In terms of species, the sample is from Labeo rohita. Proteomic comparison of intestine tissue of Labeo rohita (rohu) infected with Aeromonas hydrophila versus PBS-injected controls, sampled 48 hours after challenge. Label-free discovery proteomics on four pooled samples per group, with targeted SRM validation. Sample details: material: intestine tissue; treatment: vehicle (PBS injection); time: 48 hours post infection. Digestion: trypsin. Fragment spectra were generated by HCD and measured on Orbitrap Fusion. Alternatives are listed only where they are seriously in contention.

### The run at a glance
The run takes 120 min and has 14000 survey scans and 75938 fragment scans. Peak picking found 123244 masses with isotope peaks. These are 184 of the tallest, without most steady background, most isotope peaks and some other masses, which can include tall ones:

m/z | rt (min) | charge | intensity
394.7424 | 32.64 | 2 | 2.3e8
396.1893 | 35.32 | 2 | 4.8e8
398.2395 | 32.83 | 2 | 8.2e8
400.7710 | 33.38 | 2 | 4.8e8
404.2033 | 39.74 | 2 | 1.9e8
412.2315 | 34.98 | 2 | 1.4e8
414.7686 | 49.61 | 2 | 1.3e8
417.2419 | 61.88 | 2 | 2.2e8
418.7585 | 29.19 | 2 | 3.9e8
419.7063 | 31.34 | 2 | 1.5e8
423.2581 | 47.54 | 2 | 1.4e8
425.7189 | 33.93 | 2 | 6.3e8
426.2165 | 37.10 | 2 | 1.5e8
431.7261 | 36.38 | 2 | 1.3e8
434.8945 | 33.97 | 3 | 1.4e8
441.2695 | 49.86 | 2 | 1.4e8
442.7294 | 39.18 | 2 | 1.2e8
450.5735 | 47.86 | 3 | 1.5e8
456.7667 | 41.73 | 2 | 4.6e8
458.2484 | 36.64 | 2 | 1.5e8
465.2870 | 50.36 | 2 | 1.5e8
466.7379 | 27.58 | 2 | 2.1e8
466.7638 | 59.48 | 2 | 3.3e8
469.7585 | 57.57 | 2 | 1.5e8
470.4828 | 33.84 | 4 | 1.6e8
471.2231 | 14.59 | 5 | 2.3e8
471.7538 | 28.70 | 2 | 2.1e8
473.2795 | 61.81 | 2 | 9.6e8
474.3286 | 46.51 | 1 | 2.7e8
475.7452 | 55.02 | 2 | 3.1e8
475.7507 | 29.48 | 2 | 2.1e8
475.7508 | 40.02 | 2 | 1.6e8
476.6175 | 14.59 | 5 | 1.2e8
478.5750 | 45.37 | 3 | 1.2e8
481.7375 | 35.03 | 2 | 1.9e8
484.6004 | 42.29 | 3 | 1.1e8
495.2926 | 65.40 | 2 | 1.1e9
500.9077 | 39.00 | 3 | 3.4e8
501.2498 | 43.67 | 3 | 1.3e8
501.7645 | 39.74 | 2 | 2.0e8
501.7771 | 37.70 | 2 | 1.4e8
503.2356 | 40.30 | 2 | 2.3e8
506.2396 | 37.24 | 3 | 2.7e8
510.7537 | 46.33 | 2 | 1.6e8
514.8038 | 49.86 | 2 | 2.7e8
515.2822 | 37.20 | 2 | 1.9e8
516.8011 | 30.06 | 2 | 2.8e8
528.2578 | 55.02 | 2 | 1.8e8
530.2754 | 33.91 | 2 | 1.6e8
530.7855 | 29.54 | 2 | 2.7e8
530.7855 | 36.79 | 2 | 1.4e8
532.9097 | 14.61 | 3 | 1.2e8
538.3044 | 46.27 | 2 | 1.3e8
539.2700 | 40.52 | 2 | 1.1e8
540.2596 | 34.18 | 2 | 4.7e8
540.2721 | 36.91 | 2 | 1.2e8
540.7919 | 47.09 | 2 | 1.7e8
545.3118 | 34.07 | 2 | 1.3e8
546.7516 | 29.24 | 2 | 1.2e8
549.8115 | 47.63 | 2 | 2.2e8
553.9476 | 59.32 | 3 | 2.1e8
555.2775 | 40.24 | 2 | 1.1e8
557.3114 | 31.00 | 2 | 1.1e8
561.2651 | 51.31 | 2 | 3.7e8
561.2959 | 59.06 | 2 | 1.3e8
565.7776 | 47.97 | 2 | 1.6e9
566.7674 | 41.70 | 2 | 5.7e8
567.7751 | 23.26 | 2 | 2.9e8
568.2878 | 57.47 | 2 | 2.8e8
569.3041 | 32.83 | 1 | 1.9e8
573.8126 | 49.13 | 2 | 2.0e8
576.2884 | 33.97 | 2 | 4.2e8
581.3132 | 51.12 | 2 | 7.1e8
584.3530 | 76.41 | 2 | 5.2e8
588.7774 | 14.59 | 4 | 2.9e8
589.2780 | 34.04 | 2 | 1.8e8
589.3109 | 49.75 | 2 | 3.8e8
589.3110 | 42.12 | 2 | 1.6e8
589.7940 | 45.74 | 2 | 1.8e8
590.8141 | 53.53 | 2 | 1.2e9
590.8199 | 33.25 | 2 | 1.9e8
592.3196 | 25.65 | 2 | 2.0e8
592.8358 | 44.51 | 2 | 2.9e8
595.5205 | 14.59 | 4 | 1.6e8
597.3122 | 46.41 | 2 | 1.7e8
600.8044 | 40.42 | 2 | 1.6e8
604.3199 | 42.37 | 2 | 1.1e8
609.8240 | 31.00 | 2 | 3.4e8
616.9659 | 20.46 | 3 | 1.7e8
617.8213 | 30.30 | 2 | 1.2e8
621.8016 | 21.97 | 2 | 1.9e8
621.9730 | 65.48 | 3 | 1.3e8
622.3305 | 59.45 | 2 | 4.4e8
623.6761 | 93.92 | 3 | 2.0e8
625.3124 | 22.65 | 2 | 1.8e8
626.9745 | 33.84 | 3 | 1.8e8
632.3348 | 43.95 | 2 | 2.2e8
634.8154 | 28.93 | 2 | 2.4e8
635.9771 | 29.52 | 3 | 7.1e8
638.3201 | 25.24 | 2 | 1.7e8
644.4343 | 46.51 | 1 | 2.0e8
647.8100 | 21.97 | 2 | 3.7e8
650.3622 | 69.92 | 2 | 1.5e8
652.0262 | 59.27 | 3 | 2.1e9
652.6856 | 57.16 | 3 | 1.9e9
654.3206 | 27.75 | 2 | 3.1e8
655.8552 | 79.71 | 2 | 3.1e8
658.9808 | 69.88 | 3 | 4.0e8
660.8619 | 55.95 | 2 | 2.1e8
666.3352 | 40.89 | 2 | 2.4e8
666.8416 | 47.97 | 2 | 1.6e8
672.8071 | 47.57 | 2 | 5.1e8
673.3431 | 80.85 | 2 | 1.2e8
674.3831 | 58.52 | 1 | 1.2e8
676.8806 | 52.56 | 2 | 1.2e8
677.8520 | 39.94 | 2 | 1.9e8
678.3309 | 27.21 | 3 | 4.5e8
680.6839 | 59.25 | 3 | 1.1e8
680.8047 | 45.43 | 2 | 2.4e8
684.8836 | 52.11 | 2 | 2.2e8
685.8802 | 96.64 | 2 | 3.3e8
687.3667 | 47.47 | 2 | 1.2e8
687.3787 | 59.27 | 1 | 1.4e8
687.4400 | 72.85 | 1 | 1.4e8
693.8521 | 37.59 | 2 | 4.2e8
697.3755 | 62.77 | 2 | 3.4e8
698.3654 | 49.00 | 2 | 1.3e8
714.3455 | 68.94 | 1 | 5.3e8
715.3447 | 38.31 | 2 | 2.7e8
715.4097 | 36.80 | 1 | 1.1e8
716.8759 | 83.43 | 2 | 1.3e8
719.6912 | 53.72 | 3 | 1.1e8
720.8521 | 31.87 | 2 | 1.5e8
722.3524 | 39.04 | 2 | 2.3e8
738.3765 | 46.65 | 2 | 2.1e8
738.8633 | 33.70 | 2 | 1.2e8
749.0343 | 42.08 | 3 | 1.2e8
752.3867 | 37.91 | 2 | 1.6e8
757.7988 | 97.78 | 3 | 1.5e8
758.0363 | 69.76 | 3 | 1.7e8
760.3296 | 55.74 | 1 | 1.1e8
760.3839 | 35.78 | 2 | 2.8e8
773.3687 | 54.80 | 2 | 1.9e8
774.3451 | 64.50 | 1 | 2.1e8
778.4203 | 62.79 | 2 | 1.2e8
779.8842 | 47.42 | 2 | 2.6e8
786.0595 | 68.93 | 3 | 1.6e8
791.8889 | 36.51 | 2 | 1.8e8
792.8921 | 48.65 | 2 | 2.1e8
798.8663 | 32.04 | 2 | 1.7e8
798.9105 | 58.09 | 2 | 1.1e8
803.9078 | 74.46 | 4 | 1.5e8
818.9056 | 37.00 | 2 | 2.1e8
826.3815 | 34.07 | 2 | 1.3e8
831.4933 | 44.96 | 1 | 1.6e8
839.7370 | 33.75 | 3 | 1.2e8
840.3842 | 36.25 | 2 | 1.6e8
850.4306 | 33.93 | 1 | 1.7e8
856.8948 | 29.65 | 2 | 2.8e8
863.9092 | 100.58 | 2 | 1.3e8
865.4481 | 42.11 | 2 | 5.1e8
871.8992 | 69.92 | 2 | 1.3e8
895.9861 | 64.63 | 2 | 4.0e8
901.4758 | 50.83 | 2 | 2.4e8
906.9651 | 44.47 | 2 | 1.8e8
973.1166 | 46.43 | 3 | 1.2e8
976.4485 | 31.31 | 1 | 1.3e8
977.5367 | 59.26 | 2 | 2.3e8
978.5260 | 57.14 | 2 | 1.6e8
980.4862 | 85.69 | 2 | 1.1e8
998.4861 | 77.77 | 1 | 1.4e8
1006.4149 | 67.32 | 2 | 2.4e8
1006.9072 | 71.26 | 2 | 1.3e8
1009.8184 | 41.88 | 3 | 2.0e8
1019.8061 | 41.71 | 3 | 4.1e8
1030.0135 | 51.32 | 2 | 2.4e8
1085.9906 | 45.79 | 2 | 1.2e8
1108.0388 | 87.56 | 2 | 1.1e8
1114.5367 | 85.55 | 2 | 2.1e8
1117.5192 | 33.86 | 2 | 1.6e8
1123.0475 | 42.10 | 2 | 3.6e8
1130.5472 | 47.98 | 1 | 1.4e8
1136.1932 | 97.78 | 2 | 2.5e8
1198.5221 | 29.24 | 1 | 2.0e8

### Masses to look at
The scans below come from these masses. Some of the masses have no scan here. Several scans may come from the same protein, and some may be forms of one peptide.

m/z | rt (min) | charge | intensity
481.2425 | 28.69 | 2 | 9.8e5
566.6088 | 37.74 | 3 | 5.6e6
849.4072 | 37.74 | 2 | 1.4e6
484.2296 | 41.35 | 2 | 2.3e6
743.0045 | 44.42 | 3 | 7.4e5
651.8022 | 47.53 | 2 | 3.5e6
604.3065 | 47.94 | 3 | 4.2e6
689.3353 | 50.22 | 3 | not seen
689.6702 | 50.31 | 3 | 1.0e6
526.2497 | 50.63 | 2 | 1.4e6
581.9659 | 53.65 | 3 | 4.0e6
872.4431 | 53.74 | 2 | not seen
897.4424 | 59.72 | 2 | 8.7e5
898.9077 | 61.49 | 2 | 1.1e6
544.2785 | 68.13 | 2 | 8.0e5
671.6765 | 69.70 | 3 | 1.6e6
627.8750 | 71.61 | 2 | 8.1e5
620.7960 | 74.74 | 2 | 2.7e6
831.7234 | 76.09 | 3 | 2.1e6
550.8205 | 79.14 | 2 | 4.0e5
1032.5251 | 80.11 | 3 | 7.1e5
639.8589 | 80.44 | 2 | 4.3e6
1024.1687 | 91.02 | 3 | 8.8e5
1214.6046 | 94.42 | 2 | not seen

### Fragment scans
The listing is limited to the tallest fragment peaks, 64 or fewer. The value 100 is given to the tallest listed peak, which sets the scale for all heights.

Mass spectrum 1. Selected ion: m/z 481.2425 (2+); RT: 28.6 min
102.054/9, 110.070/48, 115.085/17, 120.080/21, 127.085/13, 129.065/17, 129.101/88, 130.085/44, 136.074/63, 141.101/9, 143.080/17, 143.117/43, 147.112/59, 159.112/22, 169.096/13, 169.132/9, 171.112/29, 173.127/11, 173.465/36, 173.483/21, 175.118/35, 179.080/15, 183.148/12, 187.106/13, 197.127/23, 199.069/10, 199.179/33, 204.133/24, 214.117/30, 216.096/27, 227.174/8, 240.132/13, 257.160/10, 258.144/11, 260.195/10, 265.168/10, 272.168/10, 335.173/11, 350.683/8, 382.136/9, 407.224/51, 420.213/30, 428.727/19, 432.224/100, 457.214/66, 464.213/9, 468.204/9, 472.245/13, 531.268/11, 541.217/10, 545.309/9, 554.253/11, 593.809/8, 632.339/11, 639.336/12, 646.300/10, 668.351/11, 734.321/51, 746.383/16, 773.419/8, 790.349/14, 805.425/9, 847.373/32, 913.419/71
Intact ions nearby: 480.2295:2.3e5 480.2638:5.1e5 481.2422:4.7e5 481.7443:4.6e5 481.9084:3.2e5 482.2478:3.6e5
Annotation:
ion	m/z
y1-H2O	129.101
y1-NH3	130.085
y1	147.112
y2-NH3	187.106
b2-NH3	199.069
y2	204.133
b2	216.096
y3	335.173
y4	432.224
y5	545.309
y6	632.339
y7	746.383
Best match: TNNSIPMGK
Match confidence: high
From: Wings apart-like protein homolog (ROHU_036251, A0A498NCJ1)

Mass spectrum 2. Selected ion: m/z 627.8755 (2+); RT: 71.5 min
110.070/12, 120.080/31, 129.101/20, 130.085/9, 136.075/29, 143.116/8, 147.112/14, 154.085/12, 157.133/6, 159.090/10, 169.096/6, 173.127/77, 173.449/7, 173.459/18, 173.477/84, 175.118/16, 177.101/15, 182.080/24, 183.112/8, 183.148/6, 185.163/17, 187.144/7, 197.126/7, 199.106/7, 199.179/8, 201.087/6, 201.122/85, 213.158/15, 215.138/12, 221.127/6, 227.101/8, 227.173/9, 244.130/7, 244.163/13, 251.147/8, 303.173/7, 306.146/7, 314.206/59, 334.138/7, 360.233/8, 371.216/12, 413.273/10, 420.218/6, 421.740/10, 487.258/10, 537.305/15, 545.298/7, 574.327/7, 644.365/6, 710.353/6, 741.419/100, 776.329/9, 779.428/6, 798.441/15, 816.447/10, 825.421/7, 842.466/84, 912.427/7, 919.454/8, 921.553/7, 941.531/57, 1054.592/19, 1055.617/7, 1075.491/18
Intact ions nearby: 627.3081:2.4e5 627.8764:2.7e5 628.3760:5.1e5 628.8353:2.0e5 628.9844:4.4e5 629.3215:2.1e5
Annotation:
ion	m/z
a2	173.127
y1	175.118
b2-H2O	183.112
LV-CO internal	185.163
PV internal	197.126
TP internal	199.106
LL-CO internal	199.179
EA internal	201.087
b2	201.122
LV internal	213.158
LL internal	227.173
y3	303.173
b3	314.206
y7++	371.216
b4	413.273
y8++	421.740
y5	545.298
y6	644.365
y7	741.419
y8	842.466
y9	941.531
Best match: SLLVTPVLEAGR
Match confidence: high
From: Lysosomal alpha-glucosidase (H4Q32_005541, A0ABQ8N0X6)

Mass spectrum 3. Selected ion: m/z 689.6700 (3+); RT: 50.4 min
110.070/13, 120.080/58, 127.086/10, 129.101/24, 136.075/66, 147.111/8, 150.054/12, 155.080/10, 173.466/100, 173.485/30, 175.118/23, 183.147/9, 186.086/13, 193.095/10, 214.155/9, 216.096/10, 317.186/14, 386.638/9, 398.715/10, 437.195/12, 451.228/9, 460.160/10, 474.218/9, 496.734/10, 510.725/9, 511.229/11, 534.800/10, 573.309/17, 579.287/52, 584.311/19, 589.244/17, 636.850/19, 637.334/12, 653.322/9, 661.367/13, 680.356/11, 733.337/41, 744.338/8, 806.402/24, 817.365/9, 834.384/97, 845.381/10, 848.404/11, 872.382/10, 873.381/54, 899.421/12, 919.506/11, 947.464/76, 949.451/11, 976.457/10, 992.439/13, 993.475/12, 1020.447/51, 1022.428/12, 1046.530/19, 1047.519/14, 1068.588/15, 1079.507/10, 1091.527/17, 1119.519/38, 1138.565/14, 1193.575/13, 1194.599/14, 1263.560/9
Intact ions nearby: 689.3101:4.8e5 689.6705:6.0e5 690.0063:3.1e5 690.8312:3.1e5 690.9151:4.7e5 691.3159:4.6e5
Annotation:
ion	m/z
imm F	120.080
b2-NH3++	127.086
y1	175.118
QG internal	186.086
b7++	437.195
C[+57.0215]NQG internal	460.160
b8++	510.725
b8++ M+1	511.229
y5	573.309
b5	584.311
y6	733.337
b6	744.338
y7-NH3	817.365
y7	834.384
b7	873.381
y8	947.464
b8	1020.447
y9	1046.530
a9	1091.527
b9	1119.519
Best match: IRDAQC[+57.0215]EFVITC[+57.0215]NQGVR as its M+1 isotope
Match confidence: high
From: Wings apart-like protein homolog (ROHU_036251, A0A498NCJ1)

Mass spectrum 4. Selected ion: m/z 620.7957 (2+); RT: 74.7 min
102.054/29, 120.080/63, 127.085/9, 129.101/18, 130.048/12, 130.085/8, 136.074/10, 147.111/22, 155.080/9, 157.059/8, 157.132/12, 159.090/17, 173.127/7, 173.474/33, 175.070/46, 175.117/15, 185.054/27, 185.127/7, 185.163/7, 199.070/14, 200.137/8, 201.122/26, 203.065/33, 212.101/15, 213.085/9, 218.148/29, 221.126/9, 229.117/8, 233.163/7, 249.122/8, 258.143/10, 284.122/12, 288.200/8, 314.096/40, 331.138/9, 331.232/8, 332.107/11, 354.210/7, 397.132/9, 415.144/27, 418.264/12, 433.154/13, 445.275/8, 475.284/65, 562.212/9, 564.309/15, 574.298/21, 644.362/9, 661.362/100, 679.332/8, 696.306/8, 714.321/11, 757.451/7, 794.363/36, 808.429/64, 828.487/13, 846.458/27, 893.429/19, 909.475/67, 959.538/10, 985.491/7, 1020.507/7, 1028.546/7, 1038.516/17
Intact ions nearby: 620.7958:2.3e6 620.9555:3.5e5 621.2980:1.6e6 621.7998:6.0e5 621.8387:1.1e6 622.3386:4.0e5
Annotation:
ion	m/z
imm E	102.054
imm F	120.080
y1-H2O	129.101
y1-NH3	130.085
y1	147.111
IA-CO internal	157.132
imm W	159.090
a2	175.070
b2-H2O	185.054
IA internal	185.127
y2-H2O	200.137
y2-NH3	201.122
b2	203.065
y2	218.148
TF-CO internal	221.126
TF internal	249.122
GSI internal	258.143
b3-H2O	314.096
WGS internal	331.138
y3	331.232
b3	332.107
b4-H2O	415.144
y4	418.264
b4	433.154
y5	475.284
b5-H2O	562.212
y6	661.362
y7	808.429
y8	909.475
y9-H2O	1020.507
y9	1038.516
Best match: DSETFWGSIAK
Match confidence: high
From: Wings apart-like protein homolog (ROHU_036251, A0A498NCJ1)

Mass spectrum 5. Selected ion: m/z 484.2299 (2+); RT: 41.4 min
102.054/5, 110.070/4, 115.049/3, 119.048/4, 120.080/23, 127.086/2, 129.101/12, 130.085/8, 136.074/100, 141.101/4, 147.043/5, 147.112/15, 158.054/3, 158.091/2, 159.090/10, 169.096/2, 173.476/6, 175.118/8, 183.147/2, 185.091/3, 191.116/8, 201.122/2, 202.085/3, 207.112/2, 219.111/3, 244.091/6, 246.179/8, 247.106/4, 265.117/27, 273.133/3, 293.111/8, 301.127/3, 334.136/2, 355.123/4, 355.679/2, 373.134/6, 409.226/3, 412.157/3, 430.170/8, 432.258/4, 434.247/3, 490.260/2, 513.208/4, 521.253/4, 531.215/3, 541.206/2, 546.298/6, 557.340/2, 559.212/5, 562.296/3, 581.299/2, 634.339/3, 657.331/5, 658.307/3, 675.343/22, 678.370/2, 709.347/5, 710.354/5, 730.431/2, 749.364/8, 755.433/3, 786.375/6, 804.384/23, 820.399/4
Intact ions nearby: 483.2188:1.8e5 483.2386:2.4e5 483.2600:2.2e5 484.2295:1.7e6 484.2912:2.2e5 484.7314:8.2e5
Annotation:
ion	m/z
imm E	102.054
y1-H2O	129.101
y1-NH3	130.085
imm Y	136.074
y1	147.112
imm W	159.090
EN internal	244.091
y2	246.179
a2	265.117
NW-CO internal	273.133
b2	293.111
NW internal	301.127
EEN-H2O internal	355.123
EEN internal	373.134
ENW-H2O internal	412.157
ENW internal	430.170
y3	432.258
y4	546.298
EENW internal	559.212
y5-H2O	657.331
y5	675.343
y6-H2O	786.375
y6	804.384
Best match: YEENWVK
Match confidence: high
From: Wings apart-like protein homolog (ROHU_036251, A0A498NCJ1)
Apparently also in the isolation window: FADLTDSAK [z=2] - b2 219.111, b3 334.136, y5 521.253, y6 634.339, y7 749.364, y8 820.399

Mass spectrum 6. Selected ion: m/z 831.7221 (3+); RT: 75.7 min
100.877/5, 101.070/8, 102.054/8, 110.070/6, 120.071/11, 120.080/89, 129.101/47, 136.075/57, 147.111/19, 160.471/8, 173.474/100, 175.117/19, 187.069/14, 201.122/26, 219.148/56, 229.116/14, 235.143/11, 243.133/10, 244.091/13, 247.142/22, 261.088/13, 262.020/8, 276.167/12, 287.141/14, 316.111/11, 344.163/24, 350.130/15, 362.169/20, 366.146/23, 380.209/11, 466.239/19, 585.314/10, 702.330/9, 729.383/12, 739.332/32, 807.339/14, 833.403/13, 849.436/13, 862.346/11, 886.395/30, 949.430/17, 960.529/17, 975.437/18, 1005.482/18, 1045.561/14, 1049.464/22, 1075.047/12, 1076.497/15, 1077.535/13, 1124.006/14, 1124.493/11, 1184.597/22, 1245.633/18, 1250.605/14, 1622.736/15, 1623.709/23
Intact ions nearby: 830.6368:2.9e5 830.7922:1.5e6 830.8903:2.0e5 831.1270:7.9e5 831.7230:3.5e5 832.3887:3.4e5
Annotation:
ion	m/z
imm Q	101.070
imm F	120.080
imm Y	136.075
y1	175.117
a2	219.148
DGA internal	244.091
b2	247.142
b3-H2O	344.163
DAY internal	350.130
b3	362.169
y4	466.239
y7	739.332
y8	886.395
y16++	949.430
y9	1049.464
y19++	1124.006
Best match: FVDAYFKPYQGQYFTGDGAYR
Match confidence: fairly high
From: Wings apart-like protein homolog (ROHU_036251, A0A498NCJ1)

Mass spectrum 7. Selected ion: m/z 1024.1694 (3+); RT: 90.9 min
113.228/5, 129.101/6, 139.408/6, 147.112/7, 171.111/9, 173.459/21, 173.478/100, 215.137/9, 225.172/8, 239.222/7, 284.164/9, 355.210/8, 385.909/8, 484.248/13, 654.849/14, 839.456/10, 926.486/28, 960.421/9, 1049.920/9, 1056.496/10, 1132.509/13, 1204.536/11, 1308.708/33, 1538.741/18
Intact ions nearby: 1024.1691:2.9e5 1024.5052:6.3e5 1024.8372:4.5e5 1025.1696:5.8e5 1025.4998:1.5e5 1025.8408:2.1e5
Annotation:
ion	m/z
y1-H2O	129.101
y1	147.112
b2	171.111
TL internal	215.137
y2	284.164
y3	355.210
y4	484.248
y12++	654.849
y7	839.456
y8	926.486
y12	1308.708
y14	1538.741
Best match: VAMQDTSNLGDVSTLDDPSVVSEIIEAHK
Match confidence: fairly high
From: Wings apart-like protein homolog (ROHU_036251, A0A498NCJ1)

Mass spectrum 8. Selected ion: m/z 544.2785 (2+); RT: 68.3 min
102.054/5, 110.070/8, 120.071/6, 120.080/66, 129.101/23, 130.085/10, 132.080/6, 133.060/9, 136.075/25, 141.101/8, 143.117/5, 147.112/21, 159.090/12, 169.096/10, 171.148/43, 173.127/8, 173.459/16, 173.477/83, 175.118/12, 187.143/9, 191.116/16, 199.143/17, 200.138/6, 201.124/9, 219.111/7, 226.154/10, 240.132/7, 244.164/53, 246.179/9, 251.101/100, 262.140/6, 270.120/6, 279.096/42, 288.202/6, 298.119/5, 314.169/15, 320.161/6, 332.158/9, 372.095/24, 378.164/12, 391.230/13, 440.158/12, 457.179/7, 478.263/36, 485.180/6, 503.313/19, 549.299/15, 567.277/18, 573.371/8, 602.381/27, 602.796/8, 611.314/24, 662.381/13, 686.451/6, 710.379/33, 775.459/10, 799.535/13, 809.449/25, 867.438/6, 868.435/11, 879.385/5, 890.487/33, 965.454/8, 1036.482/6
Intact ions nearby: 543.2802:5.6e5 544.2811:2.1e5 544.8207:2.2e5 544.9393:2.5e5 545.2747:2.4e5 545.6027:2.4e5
Annotation:
ion	m/z
imm F	120.080
y1-H2O	129.101
y1-NH3	130.085
imm Y	136.075
y1	147.112
y2-H2O	226.154
y2	244.164
a2	251.101
b2	279.096
VGY internal	320.161
b3	378.164
y3	391.230
y5	611.314
y6	710.379
y7	809.449
Best match: DYVVGYFPK
Match confidence: high
From: Lysosomal alpha-glucosidase (H4Q32_005541, A0ABQ8N0X6)
Apparently also in the isolation window: VVDLLAPYAK [z=2] - b2 199.143, b3 314.169, y4 478.263, y5 549.299, y6 662.381, y7 775.459, y8 890.487

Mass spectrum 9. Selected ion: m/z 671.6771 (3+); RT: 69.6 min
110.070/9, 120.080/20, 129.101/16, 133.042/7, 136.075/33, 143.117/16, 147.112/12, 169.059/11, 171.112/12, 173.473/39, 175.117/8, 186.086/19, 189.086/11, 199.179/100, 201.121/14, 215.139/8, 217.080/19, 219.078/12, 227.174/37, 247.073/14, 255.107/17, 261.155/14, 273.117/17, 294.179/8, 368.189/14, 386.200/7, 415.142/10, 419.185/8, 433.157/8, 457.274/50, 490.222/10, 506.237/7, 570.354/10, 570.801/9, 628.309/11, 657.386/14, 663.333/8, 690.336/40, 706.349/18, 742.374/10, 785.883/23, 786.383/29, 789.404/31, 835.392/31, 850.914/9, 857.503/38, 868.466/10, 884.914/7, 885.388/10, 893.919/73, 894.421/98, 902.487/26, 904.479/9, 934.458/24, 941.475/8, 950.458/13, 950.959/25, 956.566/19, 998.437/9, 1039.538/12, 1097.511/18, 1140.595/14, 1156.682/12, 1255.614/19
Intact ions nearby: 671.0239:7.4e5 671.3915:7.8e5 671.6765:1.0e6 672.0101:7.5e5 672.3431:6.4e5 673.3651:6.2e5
Annotation:
ion	m/z
imm H	110.070
a2	199.179
b2	227.174
y2-NH3	273.117
y7-H2O++	386.200
y3	419.185
y4	490.222
y10++	570.801
y11++	628.309
y6	690.336
y13++	742.374
y14++	785.883
y14++ M+1	786.383
y7	789.404
y16-H2O++	884.914
y16++	893.919
y16++ M+1	894.421
y8	902.487
y17++	950.458
y17++ M+1	950.959
y9	1039.538
y10	1140.595
y11	1255.614
Best match: ILSESEVDTHLVSLAERD
Match confidence: high
From: Proteasome subunit alpha type (H4Q32_014560, A0ABQ8LQ89)

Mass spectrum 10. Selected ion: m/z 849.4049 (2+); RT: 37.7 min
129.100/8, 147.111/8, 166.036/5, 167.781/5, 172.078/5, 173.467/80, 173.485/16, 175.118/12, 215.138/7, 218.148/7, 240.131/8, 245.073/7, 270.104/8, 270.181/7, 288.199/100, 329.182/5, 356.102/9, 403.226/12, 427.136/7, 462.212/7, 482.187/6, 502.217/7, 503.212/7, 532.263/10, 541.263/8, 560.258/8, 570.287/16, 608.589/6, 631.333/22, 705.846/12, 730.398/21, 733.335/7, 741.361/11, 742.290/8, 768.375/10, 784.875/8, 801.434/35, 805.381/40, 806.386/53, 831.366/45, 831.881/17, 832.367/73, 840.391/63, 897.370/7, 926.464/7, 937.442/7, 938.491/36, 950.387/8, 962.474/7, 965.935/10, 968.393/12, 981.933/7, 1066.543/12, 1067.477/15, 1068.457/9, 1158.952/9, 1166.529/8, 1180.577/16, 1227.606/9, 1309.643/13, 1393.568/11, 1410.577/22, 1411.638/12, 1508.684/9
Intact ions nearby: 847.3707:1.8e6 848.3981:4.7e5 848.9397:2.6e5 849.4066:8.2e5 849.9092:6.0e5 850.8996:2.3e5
Annotation:
ion	m/z
y1	175.118
ED internal	245.073
b3-H2O	270.104
y2	288.199
y3	403.226
y4	532.263
y5	631.333
y12++	705.846
y6	730.398
y13++	741.361
b7-H2O	742.290
y14++	784.875
y7	801.434
precursor-H2O++	840.391
b8	897.370
y8	938.491
b9-H2O	950.387
b9	968.393
y9	1066.543
b10	1067.477
b11	1166.529
y10	1180.577
y11	1309.643
b13-NH3	1393.568
b13	1410.577
Best match: ESATENQHAVVEDLR
Match confidence: high
From: Wings apart-like protein homolog (ROHU_036251, A0A498NCJ1)

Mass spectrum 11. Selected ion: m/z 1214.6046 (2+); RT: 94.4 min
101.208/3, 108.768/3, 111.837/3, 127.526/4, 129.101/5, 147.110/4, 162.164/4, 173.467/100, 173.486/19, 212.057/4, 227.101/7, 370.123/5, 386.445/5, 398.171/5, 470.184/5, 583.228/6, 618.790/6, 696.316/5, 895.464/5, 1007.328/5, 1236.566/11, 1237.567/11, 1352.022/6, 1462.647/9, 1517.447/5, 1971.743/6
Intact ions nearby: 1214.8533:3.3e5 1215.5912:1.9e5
Annotation: no assignments
Best match: unidentified

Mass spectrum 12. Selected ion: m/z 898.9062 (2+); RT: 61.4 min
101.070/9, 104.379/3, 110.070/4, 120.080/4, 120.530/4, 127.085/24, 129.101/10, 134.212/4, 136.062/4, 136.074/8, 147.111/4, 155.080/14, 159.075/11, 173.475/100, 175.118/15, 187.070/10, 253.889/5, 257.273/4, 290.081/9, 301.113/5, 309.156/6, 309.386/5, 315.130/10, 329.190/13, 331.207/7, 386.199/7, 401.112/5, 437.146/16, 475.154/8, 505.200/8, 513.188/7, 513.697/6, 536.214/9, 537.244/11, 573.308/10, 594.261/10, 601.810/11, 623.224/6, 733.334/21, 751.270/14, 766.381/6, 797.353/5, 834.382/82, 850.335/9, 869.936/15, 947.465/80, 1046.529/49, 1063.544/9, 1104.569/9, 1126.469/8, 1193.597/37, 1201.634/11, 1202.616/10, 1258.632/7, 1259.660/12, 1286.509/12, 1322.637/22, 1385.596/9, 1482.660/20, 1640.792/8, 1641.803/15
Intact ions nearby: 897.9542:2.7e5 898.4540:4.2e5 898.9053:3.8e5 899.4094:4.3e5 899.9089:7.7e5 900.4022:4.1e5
Annotation:
ion	m/z
imm Q	101.070
imm F	120.080
a2	159.075
y1	175.118
b2	187.070
b3	315.130
y3	331.207
C[+57.0215]EF internal	437.146
b4	475.154
C[+57.0215]EFV internal	536.214
y5	573.308
y6	733.334
b6	751.270
y13-NH3++	797.353
y7	834.382
b7	850.335
y8	947.465
y9	1046.529
y10	1193.597
y11	1322.637
y12	1482.660
Best match: DAQC[+57.0215]EFVITC[+57.0215]NQGVR
Match confidence: high
From: Wings apart-like protein homolog (ROHU_036251, A0A498NCJ1)

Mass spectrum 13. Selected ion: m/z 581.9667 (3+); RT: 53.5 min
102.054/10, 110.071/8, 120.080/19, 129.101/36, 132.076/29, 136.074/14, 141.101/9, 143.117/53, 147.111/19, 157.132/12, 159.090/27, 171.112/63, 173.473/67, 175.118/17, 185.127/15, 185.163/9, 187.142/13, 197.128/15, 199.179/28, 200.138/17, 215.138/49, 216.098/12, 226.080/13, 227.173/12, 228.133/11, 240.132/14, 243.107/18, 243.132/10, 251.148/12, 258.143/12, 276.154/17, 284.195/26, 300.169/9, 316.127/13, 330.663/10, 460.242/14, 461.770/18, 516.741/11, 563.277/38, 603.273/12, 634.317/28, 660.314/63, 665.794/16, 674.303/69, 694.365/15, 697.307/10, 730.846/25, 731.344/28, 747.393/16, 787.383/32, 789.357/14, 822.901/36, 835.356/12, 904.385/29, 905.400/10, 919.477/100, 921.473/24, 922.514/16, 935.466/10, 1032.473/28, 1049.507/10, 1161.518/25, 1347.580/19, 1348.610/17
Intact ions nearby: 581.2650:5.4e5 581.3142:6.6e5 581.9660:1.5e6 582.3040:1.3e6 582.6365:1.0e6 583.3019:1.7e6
Annotation:
ion	m/z
imm E	102.054
y1-H2O	129.101
a2	143.117
y1	147.111
AL-CO internal	157.132
imm W	159.090
b2	171.112
AL internal	185.127
LI-CO internal	199.179
LI internal	227.173
y2-H2O	258.143
y2	276.154
b3	284.195
IW internal	300.169
WE internal	316.127
y6++	330.663
y9++	516.741
y6	660.314
y11-NH3++	665.794
y11++	674.303
y12++	730.846
y12++ M+1	731.344
y13++	787.383
y7	789.357
y14++	822.901
y8	904.385
y9	1032.473
y10	1161.518
y11	1347.580
Best match: VALIWEKDEPGTEEK
Match confidence: high
From: Wings apart-like protein homolog (ROHU_036251, A0A498NCJ1)

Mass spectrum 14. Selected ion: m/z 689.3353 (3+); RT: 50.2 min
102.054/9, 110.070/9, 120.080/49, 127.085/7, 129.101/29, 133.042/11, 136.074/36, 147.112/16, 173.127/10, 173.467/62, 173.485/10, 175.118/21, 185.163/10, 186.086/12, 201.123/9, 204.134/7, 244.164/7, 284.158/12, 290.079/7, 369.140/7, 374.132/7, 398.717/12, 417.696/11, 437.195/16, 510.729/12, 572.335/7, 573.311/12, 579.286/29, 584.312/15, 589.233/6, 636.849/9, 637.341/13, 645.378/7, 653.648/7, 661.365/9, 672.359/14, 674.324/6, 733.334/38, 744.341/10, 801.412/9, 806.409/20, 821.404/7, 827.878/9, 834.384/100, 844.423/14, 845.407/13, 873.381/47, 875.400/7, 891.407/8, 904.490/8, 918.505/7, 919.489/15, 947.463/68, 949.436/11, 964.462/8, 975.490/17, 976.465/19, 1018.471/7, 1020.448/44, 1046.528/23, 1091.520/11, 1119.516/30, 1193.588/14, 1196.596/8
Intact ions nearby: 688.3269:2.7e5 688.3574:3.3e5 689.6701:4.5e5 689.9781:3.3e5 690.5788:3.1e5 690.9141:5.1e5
Relative to scan 12, the neutral mass is about 269.19 Da heavier. Shared peaks include scan 12's y1, y5, y6, y7, y8, y9 and y10. Shifted by that mass: that scan's b3 to 584.312 (b5 here), b4 to 744.341 (b6 here), b6 to 1020.448 (b8 here), b7 to 1119.516 (b9 here).
Annotation:
ion	m/z
imm E	102.054
imm F	120.080
b2-NH3++	127.085
imm C(cam)	133.042
y1	175.118
QG internal	186.086
C[+57.0215]E internal	290.079
y7++	417.696
b7++	437.195
b8++	510.729
y5	573.311
b5	584.312
y6	733.334
b6	744.341
y7	834.384
b7	873.381
y8	947.463
b8	1020.448
y9	1046.528
a9	1091.520
b9	1119.516
y10	1193.588
Best match: IRDAQC[+57.0215]EFVITC[+57.0215]NQGVR
Match confidence: high
From: Wings apart-like protein homolog (ROHU_036251, A0A498NCJ1)

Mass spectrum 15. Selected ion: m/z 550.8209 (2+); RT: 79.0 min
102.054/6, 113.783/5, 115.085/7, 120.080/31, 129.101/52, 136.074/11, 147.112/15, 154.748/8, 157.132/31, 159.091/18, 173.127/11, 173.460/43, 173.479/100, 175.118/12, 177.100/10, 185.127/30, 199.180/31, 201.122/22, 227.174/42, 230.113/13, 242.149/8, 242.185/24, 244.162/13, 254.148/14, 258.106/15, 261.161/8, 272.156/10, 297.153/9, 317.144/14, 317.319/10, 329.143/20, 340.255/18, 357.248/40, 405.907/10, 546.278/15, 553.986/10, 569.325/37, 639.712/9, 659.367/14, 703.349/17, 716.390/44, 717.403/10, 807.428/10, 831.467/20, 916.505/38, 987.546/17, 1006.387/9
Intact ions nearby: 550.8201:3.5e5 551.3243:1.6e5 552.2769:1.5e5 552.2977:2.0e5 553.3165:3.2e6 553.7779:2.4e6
Annotation:
ion	m/z
imm F	120.080
y1-H2O	129.101
y1	147.112
a2	157.132
b2	185.127
y2-H2O	242.185
a3	244.162
b3-H2O	254.148
b3	272.156
y3	357.248
y5	569.325
y6	716.390
y8	916.505
y9	987.546
Best match: LASLFPDPLK
Match confidence: high
From: Alanine--glyoxylate aminotransferase 2, mitochondrial (ROHU_035331, A0A498LLD3)

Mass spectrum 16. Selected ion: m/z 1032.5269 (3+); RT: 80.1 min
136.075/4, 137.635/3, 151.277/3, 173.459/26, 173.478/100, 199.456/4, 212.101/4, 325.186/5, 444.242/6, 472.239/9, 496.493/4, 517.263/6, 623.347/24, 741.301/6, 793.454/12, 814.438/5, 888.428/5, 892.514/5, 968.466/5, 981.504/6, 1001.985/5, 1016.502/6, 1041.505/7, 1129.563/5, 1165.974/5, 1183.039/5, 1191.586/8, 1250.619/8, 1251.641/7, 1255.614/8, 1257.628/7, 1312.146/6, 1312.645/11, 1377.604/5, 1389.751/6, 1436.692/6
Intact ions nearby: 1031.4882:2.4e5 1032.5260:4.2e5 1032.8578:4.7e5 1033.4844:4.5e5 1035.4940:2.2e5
Annotation:
ion	m/z
b4-H2O	325.186
a5	444.242
b5	472.239
y5	623.347
y7	793.454
y8	892.514
y19++	1041.505
y23++	1255.614
y24++	1312.146
y24++ M+1	1312.645
y13	1389.751
Best match: LGTAEIEDALDEHPDVPETAVVGIPHEIK as its M+1 isotope
Match confidence: low
From: Wings apart-like protein homolog (ROHU_036251, A0A498NCJ1), if the peptide is right

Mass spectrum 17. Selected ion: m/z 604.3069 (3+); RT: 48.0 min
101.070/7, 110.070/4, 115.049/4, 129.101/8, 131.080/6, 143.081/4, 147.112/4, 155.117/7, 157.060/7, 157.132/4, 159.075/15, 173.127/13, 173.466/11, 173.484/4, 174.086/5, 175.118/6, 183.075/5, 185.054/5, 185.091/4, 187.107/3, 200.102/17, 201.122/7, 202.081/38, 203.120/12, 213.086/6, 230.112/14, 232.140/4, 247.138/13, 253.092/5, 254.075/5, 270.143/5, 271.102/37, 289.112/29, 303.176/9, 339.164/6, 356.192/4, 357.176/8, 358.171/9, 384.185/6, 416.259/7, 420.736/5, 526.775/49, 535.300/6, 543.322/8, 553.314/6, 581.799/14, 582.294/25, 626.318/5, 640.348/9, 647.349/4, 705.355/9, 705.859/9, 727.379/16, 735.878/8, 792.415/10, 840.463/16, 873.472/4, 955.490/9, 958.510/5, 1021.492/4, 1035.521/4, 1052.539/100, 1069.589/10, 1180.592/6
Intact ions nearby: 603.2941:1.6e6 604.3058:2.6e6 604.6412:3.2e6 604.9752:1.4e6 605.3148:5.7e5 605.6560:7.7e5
Annotation:
ion	m/z
imm Q	101.070
imm H	110.070
SA-CO internal	131.080
AA internal	143.081
SA internal	159.075
SI-CO internal	173.127
a2	174.086
y1	175.118
b2-NH3	185.054
PD-CO internal	185.091
AQ internal	200.102
SI internal	201.122
b2	202.081
PD internal	213.086
SAA internal	230.112
y2	232.140
b3-H2O	271.102
b3	289.112
y3	303.176
SAAQ internal	358.171
b4-H2O	384.185
y4	416.259
y8++	420.736
y10++	526.775
y5	553.314
y11-H2O++	581.799
y11-NH3++	582.294
y12++	626.318
y6	640.348
y14++	705.355
y14++ M+1	705.859
y7	727.379
y8	840.463
y9	955.490
y10-NH3	1035.521
y10	1052.539
y11	1180.592
Best match: SNSISAAQPDLSSHLAGR
Match confidence: high
From: Wings apart-like protein homolog (ROHU_036251, A0A498NCJ1)

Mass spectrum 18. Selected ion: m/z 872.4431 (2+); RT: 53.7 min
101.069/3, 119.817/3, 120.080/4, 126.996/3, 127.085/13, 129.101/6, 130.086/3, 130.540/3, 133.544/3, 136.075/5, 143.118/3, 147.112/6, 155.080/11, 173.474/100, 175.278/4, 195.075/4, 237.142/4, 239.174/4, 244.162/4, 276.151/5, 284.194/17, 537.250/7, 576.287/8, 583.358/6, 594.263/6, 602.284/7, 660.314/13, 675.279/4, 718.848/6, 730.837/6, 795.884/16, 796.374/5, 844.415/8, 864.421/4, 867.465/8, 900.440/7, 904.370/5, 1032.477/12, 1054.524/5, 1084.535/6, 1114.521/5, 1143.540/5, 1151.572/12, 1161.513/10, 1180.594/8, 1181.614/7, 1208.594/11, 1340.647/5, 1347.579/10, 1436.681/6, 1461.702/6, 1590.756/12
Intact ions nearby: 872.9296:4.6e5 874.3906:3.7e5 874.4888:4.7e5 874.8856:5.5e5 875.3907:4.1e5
The same neutral mass as scan 13, at another charge and at about the same time. Shared peaks include that scan's y1, y2, y6, y8, y9, y10, y11 and y12++.
Annotation:
ion	m/z
y1-H2O	129.101
y1-NH3	130.086
a2	143.118
y1	147.112
y2	276.151
b3	284.194
b5	583.358
y6	660.314
y12++	730.837
y8	904.370
y9	1032.477
y10	1161.513
b10	1181.614
y11	1347.579
Best match: VALIWEKDEPGTEEK
Match confidence: high
From: Wings apart-like protein homolog (ROHU_036251, A0A498NCJ1)

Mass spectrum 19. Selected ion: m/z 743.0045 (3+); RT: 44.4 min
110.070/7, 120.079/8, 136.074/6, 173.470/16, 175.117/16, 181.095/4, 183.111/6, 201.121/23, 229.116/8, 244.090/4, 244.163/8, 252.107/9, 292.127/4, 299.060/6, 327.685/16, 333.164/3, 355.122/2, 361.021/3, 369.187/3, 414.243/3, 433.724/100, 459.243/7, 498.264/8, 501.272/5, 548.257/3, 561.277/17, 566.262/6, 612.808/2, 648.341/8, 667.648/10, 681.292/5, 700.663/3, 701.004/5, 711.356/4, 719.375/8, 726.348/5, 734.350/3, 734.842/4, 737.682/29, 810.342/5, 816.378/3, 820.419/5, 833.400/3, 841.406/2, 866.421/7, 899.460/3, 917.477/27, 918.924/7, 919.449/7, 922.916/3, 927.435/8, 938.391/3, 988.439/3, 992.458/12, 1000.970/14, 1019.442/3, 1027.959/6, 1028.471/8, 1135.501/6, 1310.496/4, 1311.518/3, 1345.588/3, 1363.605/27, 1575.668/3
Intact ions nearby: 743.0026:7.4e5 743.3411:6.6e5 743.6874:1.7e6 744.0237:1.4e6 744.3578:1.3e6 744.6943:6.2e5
Annotation:
ion	m/z
imm H	110.070
imm F	120.079
y1	175.117
b2	252.107
y4	414.243
y9++	459.243
y5	501.272
b5-H2O	548.257
b5	566.262
y6	648.341
b6	681.292
y7	719.375
b7	810.342
y8	820.419
y9-H2O	899.460
y9	917.477
y17-NH3++	922.916
b8	938.391
y18++	988.439
b11	1310.496
Best match: NHNSIDEQDQEPTAFSPAAR
Match confidence: high
From: Lysosomal alpha-glucosidase (H4Q32_005541, A0ABQ8N0X6)

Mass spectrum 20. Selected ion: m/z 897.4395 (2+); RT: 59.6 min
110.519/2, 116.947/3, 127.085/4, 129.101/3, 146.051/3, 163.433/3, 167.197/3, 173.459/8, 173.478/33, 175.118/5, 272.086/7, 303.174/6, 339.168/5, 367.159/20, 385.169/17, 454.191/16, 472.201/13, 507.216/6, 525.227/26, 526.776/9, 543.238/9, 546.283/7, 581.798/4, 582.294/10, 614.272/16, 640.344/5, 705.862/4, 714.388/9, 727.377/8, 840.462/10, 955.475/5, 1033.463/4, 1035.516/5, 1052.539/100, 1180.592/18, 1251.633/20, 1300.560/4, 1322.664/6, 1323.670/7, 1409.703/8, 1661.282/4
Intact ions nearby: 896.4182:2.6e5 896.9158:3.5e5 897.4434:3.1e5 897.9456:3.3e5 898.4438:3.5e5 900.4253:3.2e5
Against scan 17, this peptide measures about 17.03 Da lighter. Recurring here: that scan's y3, y6, y7, y8, y9, y10, y10++ and y11. Shifted by that mass: scan 17's b3 to 272.086.
Annotation:
ion	m/z
y1	175.118
b3	272.086
y3	303.174
b4-H2O	367.159
b4	385.169
b5-H2O	454.191
b5	472.201
b6-H2O	525.227
y10++	526.776
b6	543.238
y11-H2O++	581.798
y11-NH3++	582.294
b7	614.272
y6	640.344
y7	727.377
y8	840.462
y9	955.475
y10-NH3	1035.516
y10	1052.539
y11	1180.592
y12	1251.633
y13	1322.664
y13 M+1	1323.670
y14	1409.703
Best match: SN[-17.0265]SISAAQPDLSSHLAGR
Match confidence: medium
From: Wings apart-like protein homolog (ROHU_036251, A0A498NCJ1), if the peptide is right

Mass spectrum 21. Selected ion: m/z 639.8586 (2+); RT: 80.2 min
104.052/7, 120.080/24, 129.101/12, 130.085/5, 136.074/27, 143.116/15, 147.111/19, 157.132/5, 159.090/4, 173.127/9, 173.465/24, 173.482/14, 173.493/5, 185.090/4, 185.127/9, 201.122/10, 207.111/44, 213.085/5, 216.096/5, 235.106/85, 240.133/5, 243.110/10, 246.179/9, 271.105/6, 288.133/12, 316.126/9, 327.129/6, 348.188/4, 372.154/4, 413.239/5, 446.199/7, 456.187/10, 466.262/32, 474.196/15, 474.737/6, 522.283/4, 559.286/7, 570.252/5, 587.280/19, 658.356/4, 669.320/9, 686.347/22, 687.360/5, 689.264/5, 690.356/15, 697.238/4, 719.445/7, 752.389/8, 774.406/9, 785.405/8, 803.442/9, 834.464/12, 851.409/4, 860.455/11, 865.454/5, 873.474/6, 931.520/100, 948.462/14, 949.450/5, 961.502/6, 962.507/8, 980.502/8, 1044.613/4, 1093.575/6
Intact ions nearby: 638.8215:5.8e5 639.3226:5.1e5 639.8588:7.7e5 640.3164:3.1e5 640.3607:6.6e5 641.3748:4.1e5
Annotation:
ion	m/z
imm F	120.080
y1-H2O	129.101
y1-NH3	130.085
imm Y	136.074
y1	147.111
AI-CO internal	157.132
PD-CO internal	185.090
AI internal	185.127
a2	207.111
PD internal	213.085
b2	235.106
y2	246.179
PDN internal	327.129
b3	348.188
y8++	466.262
PDNF internal	474.196
PDNFL internal	587.280
PDNFLV internal	686.347
y6	719.445
y7	834.464
y8	931.520
y9	1044.613
Best match: YAIPDNFLVVK
Match confidence: high
From: Wings apart-like protein homolog (ROHU_036251, A0A498NCJ1)

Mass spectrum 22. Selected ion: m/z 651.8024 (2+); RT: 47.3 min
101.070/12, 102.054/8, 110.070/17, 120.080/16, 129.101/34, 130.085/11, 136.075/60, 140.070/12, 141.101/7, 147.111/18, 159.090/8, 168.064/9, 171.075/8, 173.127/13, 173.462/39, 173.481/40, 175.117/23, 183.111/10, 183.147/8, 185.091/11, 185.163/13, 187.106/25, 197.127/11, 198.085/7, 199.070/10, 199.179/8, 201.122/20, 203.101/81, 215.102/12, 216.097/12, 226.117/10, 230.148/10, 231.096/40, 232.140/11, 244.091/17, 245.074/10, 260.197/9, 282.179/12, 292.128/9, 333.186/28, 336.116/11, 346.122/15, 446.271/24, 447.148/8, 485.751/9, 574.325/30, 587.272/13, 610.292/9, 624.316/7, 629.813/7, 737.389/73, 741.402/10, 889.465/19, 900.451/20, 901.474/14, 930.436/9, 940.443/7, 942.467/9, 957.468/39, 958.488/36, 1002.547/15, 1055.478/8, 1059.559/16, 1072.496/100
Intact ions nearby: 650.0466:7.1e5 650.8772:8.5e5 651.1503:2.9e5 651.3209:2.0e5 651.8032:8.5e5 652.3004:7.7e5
Annotation:
ion	m/z
imm Q	101.070
imm E	102.054
imm Y	136.075
y1	175.117
a2	203.101
b2	231.096
y2	232.140
ED internal	245.074
YQ internal	292.128
y3	333.186
DGY internal	336.116
b3	346.122
y4	446.271
y5	574.325
y6	737.389
y7	900.451
y8-NH3	940.443
y8	957.468
y9-NH3	1055.478
y9	1072.496
Best match: TEDGYYQITGR
Match confidence: high
From: Wings apart-like protein homolog (ROHU_036251, A0A498NCJ1)

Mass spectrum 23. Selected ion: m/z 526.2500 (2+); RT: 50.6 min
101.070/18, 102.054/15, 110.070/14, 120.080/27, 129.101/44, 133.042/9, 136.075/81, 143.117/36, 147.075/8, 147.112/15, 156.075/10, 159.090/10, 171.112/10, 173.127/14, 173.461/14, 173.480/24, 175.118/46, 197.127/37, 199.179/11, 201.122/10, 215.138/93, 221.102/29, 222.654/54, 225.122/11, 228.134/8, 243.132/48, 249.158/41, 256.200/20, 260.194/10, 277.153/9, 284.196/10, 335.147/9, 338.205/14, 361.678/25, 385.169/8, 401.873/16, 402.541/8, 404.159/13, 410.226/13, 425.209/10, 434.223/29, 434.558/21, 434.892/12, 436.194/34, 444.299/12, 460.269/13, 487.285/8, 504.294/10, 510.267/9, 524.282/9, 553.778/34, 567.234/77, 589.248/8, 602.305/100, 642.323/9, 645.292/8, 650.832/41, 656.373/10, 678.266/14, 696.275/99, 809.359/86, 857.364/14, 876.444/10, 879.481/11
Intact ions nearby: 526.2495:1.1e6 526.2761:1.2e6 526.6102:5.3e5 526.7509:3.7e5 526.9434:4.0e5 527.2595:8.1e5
Annotation:
ion	m/z
a1	102.054
imm C(cam)	133.042
y1	175.118
a2	215.138
b2-H2O	225.122
b2	243.132
y2	335.147
b3-H2O	338.205
y3	436.194
y4	567.234
y5-H2O	678.266
y5	696.275
y6	809.359
Best match: ELLEMTC[+57.0215]R
Match confidence: high
From: Wings apart-like protein homolog (ROHU_036251, A0A498NCJ1)

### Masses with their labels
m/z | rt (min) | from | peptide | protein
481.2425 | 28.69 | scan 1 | TNNSIPMGK | Wings apart-like protein homolog (A0A498NCJ1)
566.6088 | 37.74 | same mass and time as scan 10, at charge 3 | ESATENQHAVVEDLR | Wings apart-like protein homolog (A0A498NCJ1)
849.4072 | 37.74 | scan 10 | ESATENQHAVVEDLR | Wings apart-like protein homolog (A0A498NCJ1)
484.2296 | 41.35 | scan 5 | YEENWVK | Wings apart-like protein homolog (A0A498NCJ1)
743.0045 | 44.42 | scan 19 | NHNSIDEQDQEPTAFSPAAR | Lysosomal alpha-glucosidase (A0ABQ8N0X6)
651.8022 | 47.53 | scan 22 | TEDGYYQITGR | Wings apart-like protein homolog (A0A498NCJ1)
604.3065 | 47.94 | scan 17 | SNSISAAQPDLSSHLAGR | Wings apart-like protein homolog (A0A498NCJ1)
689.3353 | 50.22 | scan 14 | IRDAQC[+57.0215]EFVITC[+57.0215]NQGVR | Wings apart-like protein homolog (A0A498NCJ1)
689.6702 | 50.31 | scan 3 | IRDAQC[+57.0215]EFVITC[+57.0215]NQGVR as its M+1 isotope | Wings apart-like protein homolog (A0A498NCJ1)
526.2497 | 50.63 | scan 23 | ELLEMTC[+57.0215]R | Wings apart-like protein homolog (A0A498NCJ1)
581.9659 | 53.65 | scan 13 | VALIWEKDEPGTEEK | Wings apart-like protein homolog (A0A498NCJ1)
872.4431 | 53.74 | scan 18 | VALIWEKDEPGTEEK | Wings apart-like protein homolog (A0A498NCJ1)
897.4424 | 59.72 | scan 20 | SN[-17.0265]SISAAQPDLSSHLAGR (uncertain) | Wings apart-like protein homolog (A0A498NCJ1), if the peptide is right
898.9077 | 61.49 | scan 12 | DAQC[+57.0215]EFVITC[+57.0215]NQGVR | Wings apart-like protein homolog (A0A498NCJ1)
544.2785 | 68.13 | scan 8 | DYVVGYFPK | Lysosomal alpha-glucosidase (A0ABQ8N0X6)
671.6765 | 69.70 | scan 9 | ILSESEVDTHLVSLAERD | Proteasome subunit alpha type (A0ABQ8LQ89)
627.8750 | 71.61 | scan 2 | SLLVTPVLEAGR | Lysosomal alpha-glucosidase (A0ABQ8N0X6)
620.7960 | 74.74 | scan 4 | DSETFWGSIAK | Wings apart-like protein homolog (A0A498NCJ1)
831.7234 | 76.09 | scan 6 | FVDAYFKPYQGQYFTGDGAYR | Wings apart-like protein homolog (A0A498NCJ1)
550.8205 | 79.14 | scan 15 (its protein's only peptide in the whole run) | LASLFPDPLK | Alanine--glyoxylate aminotransferase 2, mitochondrial (A0A498LLD3) (rests on one peptide)
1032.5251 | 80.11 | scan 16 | LGTAEIEDALDEHPDVPETAVVGIPHEIK as its M+1 isotope (uncertain) | Wings apart-like protein homolog (A0A498NCJ1), if the peptide is right
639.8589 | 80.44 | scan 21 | YAIPDNFLVVK | Wings apart-like protein homolog (A0A498NCJ1)
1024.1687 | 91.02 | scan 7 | VAMQDTSNLGDVSTLDDPSVVSEIIEAHK | Wings apart-like protein homolog (A0A498NCJ1)
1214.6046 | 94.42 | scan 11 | unknown | -

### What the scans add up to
- Scans 1, 3, 4, 5, 6, 7, 10, 12, 13, 14, 17, 18, 21, 22 and 23: 13 peptides of Wings apart-like protein homolog (ROHU_036251, A0A498NCJ1). These scans cover residues 2-19, 31-41, 89-103, 108-115, 171-187, 217-225, 360-366, 480-511, 563-577, 587-597 and 615-643 of its 1793 residues. Scans 16 and 20 may belong here too.
- Scans 2, 8 and 19: 3 peptides of Lysosomal alpha-glucosidase (H4Q32_005541, A0ABQ8N0X6). These scans cover residues 664-683 and 740-760 of its 925 residues.